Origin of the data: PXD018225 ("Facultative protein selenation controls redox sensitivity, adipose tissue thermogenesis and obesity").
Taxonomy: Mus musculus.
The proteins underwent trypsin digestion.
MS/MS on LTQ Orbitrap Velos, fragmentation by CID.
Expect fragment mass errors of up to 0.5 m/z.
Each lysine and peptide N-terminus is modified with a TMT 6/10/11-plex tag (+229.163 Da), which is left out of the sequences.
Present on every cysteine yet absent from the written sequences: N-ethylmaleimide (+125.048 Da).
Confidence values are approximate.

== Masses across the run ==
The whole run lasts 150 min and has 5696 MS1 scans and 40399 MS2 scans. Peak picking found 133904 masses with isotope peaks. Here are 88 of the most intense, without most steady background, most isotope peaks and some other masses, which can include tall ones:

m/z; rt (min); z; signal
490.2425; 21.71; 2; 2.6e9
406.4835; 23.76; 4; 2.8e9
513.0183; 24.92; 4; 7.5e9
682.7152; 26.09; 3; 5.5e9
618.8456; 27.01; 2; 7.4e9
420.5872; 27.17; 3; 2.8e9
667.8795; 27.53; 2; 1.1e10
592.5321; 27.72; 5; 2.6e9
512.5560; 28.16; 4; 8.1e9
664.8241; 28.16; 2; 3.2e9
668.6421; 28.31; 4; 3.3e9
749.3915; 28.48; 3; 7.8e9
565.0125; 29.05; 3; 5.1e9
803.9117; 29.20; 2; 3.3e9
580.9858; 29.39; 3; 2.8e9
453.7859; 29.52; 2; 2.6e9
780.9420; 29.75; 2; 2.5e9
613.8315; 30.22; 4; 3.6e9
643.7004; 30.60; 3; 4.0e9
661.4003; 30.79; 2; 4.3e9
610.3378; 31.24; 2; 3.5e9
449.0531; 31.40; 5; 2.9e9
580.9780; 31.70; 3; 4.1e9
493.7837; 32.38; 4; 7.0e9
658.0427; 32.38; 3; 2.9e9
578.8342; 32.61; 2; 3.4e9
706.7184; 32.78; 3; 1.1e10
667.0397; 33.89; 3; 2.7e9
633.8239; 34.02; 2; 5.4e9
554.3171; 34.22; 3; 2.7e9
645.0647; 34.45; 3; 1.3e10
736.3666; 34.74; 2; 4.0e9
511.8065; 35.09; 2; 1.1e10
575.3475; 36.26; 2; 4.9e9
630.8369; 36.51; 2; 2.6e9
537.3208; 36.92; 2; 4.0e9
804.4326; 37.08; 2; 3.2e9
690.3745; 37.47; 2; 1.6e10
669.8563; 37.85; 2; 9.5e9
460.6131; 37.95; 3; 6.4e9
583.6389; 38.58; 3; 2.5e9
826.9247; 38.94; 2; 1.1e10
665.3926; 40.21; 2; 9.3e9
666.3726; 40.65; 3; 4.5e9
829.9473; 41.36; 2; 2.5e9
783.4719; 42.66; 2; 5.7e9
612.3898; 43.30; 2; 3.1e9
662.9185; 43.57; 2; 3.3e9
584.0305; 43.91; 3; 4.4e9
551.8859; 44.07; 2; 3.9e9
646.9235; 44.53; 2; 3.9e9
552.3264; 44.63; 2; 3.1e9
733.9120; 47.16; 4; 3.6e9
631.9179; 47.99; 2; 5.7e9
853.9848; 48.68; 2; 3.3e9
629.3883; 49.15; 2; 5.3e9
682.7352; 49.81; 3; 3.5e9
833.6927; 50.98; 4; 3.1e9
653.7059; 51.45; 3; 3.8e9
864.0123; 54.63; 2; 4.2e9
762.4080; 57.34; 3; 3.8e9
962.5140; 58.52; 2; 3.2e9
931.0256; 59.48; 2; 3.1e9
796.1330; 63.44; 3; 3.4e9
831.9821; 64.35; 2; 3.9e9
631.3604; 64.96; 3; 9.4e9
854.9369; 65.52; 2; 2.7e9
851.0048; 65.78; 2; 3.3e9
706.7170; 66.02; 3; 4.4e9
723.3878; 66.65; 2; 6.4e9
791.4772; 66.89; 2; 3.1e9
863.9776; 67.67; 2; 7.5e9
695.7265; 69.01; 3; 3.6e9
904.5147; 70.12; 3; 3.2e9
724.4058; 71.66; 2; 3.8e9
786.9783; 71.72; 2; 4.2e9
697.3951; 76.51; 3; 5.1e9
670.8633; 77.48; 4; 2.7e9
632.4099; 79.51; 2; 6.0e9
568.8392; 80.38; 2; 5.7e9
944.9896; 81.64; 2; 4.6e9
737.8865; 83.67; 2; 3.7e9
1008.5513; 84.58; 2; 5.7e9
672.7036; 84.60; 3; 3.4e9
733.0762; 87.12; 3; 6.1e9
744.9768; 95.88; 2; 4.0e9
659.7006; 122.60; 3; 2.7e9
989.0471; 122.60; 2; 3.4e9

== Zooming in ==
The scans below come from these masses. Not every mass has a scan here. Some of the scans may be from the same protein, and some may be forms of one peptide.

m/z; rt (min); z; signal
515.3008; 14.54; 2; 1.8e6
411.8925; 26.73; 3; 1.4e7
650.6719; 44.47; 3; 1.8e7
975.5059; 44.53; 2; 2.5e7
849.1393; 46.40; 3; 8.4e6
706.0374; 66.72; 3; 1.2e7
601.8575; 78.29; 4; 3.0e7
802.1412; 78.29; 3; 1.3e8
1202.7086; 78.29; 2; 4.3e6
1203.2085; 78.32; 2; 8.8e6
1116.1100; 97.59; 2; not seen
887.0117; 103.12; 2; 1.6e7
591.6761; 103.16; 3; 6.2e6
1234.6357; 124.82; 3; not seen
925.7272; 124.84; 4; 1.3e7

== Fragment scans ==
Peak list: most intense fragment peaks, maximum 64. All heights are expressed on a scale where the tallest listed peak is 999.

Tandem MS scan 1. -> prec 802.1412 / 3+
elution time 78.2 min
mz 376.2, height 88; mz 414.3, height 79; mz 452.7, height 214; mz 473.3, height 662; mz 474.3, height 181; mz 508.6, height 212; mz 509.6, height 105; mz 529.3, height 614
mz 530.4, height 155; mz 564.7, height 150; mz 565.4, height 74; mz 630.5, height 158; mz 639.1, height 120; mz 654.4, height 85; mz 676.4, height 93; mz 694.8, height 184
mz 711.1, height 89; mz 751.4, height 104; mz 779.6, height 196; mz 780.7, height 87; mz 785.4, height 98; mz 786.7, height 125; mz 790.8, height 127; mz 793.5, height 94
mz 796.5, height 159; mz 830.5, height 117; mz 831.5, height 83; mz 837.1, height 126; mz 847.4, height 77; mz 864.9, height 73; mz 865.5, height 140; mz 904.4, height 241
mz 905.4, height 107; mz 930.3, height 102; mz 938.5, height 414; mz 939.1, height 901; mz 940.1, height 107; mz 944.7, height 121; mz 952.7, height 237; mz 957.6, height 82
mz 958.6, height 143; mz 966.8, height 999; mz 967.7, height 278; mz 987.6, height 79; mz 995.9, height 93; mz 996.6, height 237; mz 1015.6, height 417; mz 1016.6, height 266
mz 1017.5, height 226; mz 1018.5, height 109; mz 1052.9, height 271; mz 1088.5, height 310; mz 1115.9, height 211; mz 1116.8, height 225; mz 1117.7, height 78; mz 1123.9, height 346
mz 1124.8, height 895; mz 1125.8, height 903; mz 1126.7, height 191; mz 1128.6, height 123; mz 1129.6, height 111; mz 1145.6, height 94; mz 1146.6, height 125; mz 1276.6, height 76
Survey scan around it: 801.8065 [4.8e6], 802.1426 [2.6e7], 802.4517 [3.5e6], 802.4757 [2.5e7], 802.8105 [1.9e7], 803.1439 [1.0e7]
Fragment annotation: 376.2 is y1, 414.3 is b2, 473.3 is y2, 474.3 is y2 13C, 529.3 is b3, 530.4 is b3 13C, 639.1 is b10 2+, 676.4 is b4, 751.4 is y9 2+, 779.6 is y10 2+, 830.5 is y3, 847.4 is b6, 864.9 is y12 2+, 904.4 is b7, 905.4 is b7 13C, 938.5 is y13 2+, 957.6 is b14-H2O 2+, 958.6 is y4, 966.8 is b14 2+, 995.9 is y14 2+, 1015.6 is y5, 1016.6 is y5 13C, 1052.9 is y15 2+, 1128.6 is y6, 1129.6 is y6 13C, 1145.6 is b9, 1276.6 is b10
Matches:
  ALDFGNGLQMLGQKPK: firm

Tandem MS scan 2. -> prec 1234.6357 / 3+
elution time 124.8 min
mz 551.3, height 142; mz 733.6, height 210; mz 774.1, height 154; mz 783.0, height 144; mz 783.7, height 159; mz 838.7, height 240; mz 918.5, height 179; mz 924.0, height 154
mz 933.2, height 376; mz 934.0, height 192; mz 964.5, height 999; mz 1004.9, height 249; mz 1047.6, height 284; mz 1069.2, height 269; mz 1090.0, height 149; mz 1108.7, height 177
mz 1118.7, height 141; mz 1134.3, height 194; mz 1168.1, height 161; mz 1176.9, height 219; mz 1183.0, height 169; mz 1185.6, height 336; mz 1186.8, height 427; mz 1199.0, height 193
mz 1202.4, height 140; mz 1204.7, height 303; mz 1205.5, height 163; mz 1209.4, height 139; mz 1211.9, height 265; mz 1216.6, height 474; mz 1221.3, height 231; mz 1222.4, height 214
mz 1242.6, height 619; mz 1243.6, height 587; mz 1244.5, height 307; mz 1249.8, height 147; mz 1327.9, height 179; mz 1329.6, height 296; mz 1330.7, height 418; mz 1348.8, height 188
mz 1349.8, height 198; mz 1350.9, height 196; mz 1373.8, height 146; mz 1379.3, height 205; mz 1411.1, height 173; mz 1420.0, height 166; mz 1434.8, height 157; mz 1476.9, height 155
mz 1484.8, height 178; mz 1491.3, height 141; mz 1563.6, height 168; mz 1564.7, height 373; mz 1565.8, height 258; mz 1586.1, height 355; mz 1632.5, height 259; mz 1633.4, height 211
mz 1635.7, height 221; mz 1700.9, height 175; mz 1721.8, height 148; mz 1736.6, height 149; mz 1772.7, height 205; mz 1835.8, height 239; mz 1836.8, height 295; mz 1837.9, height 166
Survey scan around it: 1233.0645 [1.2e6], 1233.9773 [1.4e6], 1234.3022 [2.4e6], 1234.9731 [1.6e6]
Fragment annotation: 918.5 is b16 2+ or a7, 924.0 is y18-H2O 2+, 933.2 is y18 2+, 1004.9 is b18 2+, 1047.6 is b8, 1069.2 is b19 2+ or y31 3+, 1108.7 is b20-H2O 2+, 1118.7 is b9, 1176.9 is y23 2+ or b21-H2O 2+, 1242.6 is y12, 1243.6 is y12 13C, 1249.8 is b10, 1327.9 is b24 2+, 1329.6 is y13, 1330.7 is b11-H2O, 1348.8 is b11, 1349.8 is b11 13C, 1420.0 is b26 2+, 1563.6 is y15, 1835.8 is b16, 1836.8 is b16 13C
Matches:
  AHGPQLLTAMVSGLDDGDEPHSPVALEAMVGLSR isolated at M+2: good

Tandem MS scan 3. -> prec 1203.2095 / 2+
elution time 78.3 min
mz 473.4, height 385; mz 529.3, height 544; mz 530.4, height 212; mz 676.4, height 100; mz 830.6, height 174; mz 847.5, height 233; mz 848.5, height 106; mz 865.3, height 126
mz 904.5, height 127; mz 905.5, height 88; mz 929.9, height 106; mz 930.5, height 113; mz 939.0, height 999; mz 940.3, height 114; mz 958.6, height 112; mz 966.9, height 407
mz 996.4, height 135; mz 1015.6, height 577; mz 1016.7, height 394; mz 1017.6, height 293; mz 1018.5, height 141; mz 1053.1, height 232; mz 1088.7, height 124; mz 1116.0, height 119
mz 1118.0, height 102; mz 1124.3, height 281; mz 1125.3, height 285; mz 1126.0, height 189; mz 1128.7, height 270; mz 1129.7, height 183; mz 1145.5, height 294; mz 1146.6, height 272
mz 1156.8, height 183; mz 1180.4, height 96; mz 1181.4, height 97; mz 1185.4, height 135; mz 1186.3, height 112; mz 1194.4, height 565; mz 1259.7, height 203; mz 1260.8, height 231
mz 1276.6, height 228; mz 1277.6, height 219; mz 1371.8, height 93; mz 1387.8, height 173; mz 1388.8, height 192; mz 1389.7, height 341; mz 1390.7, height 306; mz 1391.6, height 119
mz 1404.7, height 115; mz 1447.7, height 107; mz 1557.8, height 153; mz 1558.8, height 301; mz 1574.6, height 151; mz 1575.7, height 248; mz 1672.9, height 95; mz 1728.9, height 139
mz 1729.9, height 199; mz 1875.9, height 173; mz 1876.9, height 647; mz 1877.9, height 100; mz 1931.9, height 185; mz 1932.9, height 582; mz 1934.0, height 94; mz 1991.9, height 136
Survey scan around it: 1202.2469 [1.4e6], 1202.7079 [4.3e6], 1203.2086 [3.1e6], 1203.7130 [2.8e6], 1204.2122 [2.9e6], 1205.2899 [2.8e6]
Compared with scan 1, the neutral mass is about 1.00 Da heavier. Shared peaks include scan 1's b14 2+, y2, y3, y4, y5, y6, y13 2+ and y15 2+.
Fragment annotation: 473.4 is y2, 529.3 is b3, 530.4 is b3 13C, 676.4 is b4, 830.6 is y3, 905.5 is b7, 939.0 is y13 2+, 958.6 is y4, 966.9 is b14 2+, 996.4 is y14 2+, 1015.6 is y5, 1016.7 is y5 13C, 1018.5 is b8, 1053.1 is y15 2+, 1128.7 is y6, 1129.7 is y6 13C, 1146.6 is b9, 1194.4 is precursor-H2O 2+, 1259.7 is y7, 1277.6 is b10, 1387.8 is y8, 1447.7 is b12, 1557.8 is y10 or b13-H2O, 1558.8 is b13-NH3, 1575.7 is b13, 1672.9 is y11, 1729.9 is y12, 1876.9 is y13, 1877.9 is y13 13C, 1932.9 is b14, 1934.0 is b14 13C
Matches:
  ALDFGN(deam)GLQMLGQKPK: fair
  ALDFGNGLQ(deam)MLGQKPK: speculative

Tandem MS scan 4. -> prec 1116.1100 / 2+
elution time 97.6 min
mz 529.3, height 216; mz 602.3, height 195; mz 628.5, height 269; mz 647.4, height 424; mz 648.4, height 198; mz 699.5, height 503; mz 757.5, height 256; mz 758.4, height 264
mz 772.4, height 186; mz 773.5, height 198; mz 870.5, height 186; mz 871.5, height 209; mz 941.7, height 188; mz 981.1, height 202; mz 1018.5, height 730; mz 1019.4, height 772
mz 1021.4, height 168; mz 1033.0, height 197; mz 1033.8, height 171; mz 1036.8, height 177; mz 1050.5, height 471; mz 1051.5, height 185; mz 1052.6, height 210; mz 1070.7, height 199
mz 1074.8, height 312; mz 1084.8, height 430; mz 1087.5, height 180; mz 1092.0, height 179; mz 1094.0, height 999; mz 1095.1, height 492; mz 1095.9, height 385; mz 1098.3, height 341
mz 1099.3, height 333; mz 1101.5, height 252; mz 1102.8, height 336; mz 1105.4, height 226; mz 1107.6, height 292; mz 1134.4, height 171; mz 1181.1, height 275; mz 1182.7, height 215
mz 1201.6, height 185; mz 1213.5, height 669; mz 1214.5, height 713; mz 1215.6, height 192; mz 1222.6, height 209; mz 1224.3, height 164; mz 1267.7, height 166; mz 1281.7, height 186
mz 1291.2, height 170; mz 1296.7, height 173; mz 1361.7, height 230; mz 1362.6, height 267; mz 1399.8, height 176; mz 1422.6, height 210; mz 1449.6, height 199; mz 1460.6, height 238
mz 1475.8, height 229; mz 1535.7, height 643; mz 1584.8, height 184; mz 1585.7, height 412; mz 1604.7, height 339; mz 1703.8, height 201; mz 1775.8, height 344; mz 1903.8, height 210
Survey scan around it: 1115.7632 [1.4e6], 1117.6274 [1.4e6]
Fragment annotation: 529.3 is b3, 628.5 is b4, 647.4 is y4, 648.4 is y4 13C, 757.5 is b5, 870.5 is b6, 1018.5 is y8, 1098.3 is b7, 1213.5 is b8, 1361.7 is y10, 1584.8 is b12
Matches:
  VSLVELCDGQADLASK: good

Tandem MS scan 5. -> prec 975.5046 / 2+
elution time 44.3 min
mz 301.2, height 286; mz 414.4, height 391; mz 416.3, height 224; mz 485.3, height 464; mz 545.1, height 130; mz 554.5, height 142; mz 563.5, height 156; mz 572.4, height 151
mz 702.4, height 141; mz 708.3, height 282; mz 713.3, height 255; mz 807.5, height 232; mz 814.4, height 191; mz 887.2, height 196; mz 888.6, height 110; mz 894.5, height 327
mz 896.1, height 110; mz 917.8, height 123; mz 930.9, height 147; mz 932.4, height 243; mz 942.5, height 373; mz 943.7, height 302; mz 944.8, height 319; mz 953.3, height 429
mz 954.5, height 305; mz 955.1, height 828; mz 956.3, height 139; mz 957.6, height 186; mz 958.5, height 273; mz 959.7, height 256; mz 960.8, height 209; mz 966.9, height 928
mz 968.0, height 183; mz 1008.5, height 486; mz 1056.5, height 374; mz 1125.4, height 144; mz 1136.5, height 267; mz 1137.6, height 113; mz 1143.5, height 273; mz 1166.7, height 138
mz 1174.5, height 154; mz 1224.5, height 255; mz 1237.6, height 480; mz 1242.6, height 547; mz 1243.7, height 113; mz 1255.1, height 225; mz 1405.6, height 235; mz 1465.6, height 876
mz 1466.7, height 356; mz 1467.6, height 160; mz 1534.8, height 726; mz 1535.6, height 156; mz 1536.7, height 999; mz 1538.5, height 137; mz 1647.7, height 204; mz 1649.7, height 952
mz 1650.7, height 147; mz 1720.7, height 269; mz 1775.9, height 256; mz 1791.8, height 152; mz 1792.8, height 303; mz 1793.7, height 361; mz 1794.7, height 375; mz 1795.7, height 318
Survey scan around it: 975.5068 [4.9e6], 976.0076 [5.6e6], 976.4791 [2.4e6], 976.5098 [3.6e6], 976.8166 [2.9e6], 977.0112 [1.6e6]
Fragment annotation: 301.2 is b1, 414.4 is b2, 416.3 is y3, 485.3 is b3, 545.1 is y4, 708.3 is y5, 713.3 is b4, 807.5 is y6, 814.4 is b5, 894.5 is y7, 942.5 is b6, 966.9 is precursor-H2O 2+, 1008.5 is y8, 1056.5 is b7, 1136.5 is y9, 1137.6 is y9 13C, 1143.5 is b8, 1237.6 is y10, 1242.6 is b9, 1243.7 is b9 13C, 1405.6 is b10, 1465.6 is y11, 1466.7 is y11 13C, 1534.8 is b11, 1535.6 is b11 13C, 1536.7 is y12, 1647.7 is b12, 1649.7 is y13, 1650.7 is y13 13C, 1775.9 is b13
Matches:
  ALACTQNSVYEIQR: firm

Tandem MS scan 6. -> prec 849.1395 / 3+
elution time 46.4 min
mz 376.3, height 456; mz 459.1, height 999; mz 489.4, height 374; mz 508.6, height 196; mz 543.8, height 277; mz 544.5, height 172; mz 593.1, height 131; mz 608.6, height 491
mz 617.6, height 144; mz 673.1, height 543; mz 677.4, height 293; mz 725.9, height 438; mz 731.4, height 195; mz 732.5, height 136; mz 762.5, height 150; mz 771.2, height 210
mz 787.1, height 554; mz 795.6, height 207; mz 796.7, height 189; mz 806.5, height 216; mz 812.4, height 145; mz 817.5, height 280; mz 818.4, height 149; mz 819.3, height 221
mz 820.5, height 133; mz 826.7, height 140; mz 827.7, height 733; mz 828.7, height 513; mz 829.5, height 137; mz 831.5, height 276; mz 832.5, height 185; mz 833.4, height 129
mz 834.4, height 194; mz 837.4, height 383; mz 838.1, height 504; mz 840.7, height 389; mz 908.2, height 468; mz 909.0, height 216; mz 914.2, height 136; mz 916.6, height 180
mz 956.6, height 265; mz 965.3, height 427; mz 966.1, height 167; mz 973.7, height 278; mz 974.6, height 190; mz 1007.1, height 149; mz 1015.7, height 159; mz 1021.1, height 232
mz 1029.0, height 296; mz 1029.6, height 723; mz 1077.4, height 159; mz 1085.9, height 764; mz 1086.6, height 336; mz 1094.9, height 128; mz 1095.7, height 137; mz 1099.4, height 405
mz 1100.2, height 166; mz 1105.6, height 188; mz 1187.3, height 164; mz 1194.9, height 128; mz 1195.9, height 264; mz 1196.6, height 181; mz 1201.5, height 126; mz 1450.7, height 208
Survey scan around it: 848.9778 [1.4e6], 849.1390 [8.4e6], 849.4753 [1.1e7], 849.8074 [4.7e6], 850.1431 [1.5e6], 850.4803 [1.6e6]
Fragment annotation: 376.3 is y1, 459.1 is b4 2+, 489.4 is y2, 508.6 is b5 2+, 543.8 is b6 2+, 608.6 is b7 2+, 617.6 is y3, 673.1 is b8 2+, 731.4 is y4, 787.1 is b9 2+, 806.5 is y11-H2O 2+, 908.2 is b11 2+, 916.6 is b4, 965.3 is b12 2+, 973.7 is y6, 974.6 is y6 13C, 1015.7 is b5, 1029.0 is b13 2+, 1085.9 is b14 2+, 1201.5 is y7
Matches:
  KLTDVAEECQNNQLK: firm

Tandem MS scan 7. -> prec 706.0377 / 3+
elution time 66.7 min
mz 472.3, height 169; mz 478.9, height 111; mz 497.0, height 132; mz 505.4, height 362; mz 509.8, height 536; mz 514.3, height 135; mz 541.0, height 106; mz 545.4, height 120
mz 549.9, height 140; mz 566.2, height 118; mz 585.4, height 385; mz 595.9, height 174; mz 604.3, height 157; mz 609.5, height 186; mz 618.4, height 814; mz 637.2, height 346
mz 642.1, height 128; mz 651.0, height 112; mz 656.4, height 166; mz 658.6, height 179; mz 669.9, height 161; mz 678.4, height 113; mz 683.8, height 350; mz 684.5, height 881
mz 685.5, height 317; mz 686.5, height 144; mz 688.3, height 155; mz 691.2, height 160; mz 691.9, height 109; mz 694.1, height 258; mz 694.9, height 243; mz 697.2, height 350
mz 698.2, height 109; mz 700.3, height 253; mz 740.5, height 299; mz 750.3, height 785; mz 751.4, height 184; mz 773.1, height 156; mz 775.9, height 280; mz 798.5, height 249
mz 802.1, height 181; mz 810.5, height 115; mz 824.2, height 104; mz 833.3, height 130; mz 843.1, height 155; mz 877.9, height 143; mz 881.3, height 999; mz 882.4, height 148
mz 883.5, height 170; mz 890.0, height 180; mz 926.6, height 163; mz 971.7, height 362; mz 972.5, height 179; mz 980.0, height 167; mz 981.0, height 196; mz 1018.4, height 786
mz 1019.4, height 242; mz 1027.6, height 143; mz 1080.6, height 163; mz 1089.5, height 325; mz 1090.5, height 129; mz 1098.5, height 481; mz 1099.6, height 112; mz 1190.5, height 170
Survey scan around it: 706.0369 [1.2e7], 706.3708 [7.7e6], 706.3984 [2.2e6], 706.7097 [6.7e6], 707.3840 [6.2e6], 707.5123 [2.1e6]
Fragment annotation: 472.3 is b2, 505.4 is b7-H2O 2+, 509.8 is y7 2+, 514.3 is b7 2+, 545.4 is y8 2+, 549.9 is b8 2+, 566.2 is y3, 585.4 is b3, 595.9 is y9 2+, 609.5 is b9-H2O 2+, 618.4 is b9 2+, 637.2 is y4, 656.4 is a4, 683.8 is b10 2+, 684.5 is b4, 685.5 is b4 13C, 700.3 is precursor-H2O 3+, 740.5 is b11 2+, 750.3 is y5, 751.4 is y5 13C, 775.9 is b12 2+, 798.5 is b5, 881.3 is y6, 882.4 is y6 13C, 890.0 is b13 2+, 926.6 is b6, 971.7 is b14 2+, 1018.4 is y7, 1019.4 is y7 13C, 1027.6 is b7, 1089.5 is y8, 1090.5 is y8 13C, 1098.5 is b8, 1099.6 is b8 13C, 1190.5 is y9
Matches:
  EILVNQTAHMLACYR: firm

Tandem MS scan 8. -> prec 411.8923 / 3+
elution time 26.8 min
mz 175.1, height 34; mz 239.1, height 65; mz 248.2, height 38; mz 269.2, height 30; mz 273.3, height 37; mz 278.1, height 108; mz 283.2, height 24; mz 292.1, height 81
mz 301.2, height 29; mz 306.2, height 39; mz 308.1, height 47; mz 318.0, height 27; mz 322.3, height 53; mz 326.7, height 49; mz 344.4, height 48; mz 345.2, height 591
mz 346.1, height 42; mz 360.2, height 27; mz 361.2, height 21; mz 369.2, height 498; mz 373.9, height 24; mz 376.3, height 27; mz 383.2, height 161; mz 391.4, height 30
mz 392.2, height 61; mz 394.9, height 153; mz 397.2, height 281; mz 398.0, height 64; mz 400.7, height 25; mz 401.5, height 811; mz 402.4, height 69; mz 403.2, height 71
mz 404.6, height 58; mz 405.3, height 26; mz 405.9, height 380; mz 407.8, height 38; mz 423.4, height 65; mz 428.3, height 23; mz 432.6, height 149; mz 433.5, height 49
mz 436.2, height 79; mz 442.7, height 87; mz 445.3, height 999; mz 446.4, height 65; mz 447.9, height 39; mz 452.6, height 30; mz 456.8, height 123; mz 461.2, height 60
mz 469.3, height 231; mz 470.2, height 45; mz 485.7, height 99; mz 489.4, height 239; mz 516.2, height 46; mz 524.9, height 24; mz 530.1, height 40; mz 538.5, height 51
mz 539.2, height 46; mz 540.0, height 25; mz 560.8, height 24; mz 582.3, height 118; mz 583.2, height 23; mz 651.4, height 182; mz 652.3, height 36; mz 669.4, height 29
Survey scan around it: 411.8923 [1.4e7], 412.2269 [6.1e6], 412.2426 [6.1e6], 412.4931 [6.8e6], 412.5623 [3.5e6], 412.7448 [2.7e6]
Fragment annotation: nothing assigned
Matches: not identified

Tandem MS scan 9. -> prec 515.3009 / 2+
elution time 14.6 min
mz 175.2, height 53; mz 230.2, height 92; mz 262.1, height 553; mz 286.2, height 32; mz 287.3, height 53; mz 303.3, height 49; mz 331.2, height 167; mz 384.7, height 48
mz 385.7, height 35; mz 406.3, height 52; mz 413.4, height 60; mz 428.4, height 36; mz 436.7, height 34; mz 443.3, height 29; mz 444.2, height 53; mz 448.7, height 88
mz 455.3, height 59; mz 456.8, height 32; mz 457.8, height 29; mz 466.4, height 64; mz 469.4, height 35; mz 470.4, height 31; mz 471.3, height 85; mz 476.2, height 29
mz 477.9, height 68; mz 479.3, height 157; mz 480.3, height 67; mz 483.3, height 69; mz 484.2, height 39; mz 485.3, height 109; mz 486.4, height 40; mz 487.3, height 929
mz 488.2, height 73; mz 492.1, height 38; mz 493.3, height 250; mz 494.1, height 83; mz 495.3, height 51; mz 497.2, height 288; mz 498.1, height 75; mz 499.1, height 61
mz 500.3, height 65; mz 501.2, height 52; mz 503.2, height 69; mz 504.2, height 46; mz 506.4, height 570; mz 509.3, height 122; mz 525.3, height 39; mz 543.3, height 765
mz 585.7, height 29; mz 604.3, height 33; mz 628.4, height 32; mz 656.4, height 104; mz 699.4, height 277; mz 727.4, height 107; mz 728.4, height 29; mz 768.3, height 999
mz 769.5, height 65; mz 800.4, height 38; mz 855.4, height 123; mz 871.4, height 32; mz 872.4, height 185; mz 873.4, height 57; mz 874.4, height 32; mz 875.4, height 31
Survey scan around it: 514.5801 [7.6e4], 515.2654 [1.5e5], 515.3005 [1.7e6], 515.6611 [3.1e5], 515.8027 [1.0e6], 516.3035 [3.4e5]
Fragment annotation: 175.2 is y1, 286.2 is y2-NH3, 331.2 is b1, 428.4 is b2, 487.3 is y4, 488.2 is y4 13C, 506.4 is precursor-H2O 2+, 525.3 is b3-H2O, 543.3 is b3, 628.4 is a4, 656.4 is b4, 699.4 is y6, 727.4 is b5, 728.4 is b5 13C, 855.4 is b6
Matches:
  TPDIAQR: fair

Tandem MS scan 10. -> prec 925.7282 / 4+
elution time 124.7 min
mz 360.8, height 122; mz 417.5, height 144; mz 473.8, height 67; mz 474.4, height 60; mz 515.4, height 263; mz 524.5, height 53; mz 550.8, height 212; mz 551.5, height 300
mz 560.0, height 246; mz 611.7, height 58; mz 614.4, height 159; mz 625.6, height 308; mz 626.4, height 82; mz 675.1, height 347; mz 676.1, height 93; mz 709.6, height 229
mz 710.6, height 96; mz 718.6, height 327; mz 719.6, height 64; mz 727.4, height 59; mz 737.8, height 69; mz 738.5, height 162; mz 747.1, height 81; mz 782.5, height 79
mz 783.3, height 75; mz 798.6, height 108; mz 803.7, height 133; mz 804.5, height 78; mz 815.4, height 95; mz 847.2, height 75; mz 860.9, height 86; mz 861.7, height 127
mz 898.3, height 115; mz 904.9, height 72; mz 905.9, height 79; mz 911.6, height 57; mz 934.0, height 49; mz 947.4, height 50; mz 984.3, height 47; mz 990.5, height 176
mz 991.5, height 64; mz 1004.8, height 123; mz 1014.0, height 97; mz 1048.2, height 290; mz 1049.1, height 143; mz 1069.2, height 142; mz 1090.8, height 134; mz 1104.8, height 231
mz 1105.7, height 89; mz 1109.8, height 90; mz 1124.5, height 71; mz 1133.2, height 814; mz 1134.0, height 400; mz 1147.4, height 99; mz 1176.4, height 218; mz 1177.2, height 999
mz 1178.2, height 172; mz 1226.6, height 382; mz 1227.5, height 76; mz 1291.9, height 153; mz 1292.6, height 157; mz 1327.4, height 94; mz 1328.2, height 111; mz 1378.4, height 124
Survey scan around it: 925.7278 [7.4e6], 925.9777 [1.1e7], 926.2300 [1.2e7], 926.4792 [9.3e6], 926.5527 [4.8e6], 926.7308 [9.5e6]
Fragment annotation: 360.8 is b5 2+, 417.5 is b6 2+, 473.8 is b7 2+, 560.0 is b9 2+, 625.6 is b10 2+, 675.1 is b11 2+, 718.6 is b12 2+, 747.1 is b13 2+, 782.5 is y15 2+, 803.7 is b14 2+, 815.4 is b6-H2O, 847.2 is y16 2+, 904.9 is y17 2+, 990.5 is y19 2+, 1004.8 is b18 2+, 1048.2 is y20 2+, 1069.2 is b19 2+, 1104.8 is y21 2+, 1133.2 is y22 2+, 1291.9 is y25 2+, 1327.4 is y26 2+, 1328.2 is b24 2+
Matches:
  AHGPQLLTAMVSGLDDGDEPHSPVALEAMVGLSR: firm

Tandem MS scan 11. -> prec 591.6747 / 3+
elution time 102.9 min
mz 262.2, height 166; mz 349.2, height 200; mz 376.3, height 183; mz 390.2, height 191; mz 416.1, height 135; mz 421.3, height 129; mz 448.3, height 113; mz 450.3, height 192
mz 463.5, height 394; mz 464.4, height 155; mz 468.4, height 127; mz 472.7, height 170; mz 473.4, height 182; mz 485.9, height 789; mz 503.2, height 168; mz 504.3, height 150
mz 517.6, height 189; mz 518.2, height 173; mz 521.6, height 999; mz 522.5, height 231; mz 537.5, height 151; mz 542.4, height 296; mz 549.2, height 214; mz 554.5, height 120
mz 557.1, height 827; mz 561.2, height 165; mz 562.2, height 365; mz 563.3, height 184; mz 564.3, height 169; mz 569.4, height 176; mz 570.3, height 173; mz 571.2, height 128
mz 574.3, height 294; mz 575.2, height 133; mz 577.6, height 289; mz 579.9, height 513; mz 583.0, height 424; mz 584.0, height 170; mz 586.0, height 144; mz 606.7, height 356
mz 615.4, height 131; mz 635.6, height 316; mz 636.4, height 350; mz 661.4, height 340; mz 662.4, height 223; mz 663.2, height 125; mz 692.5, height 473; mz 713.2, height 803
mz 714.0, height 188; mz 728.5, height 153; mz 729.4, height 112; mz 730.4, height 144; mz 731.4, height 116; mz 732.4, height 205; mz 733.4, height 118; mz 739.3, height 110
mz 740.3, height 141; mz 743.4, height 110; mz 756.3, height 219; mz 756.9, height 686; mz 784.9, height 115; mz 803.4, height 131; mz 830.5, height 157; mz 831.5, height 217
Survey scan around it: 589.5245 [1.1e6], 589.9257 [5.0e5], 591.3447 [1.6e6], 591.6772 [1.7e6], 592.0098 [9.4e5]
Fragment annotation: 262.2 is y2, 349.2 is y3, 448.3 is y4, 485.9 is b7 2+, 521.6 is b8 2+, 557.1 is b9 2+, 562.2 is y5, 579.9 is y11 2+, 606.7 is b10 2+, 615.4 is b4, 661.4 is y6, 713.2 is b12 2+, 728.5 is b5, 732.4 is y7, 733.4 is y7 13C, 803.4 is y8
Matches:
  SLGQILEAAVNVSSR: firm

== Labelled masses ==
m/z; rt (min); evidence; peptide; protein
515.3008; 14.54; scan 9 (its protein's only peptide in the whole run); TPDIAQR (uncertain); Stk39, if the peptide is right (rests on one peptide)
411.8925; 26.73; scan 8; not assigned; -
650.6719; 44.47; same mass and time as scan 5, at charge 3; ALACTQNSVYEIQR; Mroh1
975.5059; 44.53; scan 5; ALACTQNSVYEIQR; Mroh1
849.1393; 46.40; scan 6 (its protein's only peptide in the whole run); KLTDVAEECQNNQLK; Plcb1 (rests on one peptide)
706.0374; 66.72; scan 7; EILVNQTAHMLACYR; Sec24d
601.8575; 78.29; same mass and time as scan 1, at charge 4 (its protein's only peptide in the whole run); ALDFGNGLQMLGQKPK; Acsl3 (rests on one peptide)
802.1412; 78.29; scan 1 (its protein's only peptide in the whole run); ALDFGNGLQMLGQKPK; Acsl3 (rests on one peptide)
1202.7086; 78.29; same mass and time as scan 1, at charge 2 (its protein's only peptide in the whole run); ALDFGNGLQMLGQKPK; Acsl3 (rests on one peptide)
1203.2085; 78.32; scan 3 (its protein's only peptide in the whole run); ALDFGN(deam)GLQMLGQKPK (uncertain); Acsl3 (rests on one peptide)
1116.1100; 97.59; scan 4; VSLVELCDGQADLASK; Fam120c
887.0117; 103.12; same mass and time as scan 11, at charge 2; SLGQILEAAVNVSSR; Mroh1
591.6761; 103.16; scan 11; SLGQILEAAVNVSSR; Mroh1
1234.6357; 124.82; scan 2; AHGPQLLTAMVSGLDDGDEPHSPVALEAMVGLSR isolated at M+2; Mroh1
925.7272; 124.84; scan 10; AHGPQLLTAMVSGLDDGDEPHSPVALEAMVGLSR; Mroh1

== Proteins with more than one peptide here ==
- Scans 2, 5, 10 and 11: 3 peptides of Maestro heat-like repeat-containing protein family member 1 (Mroh1, E0CZ22). These scans cover residues 286-300, 1325-1338 and 1399-1432 of its 1640 residues.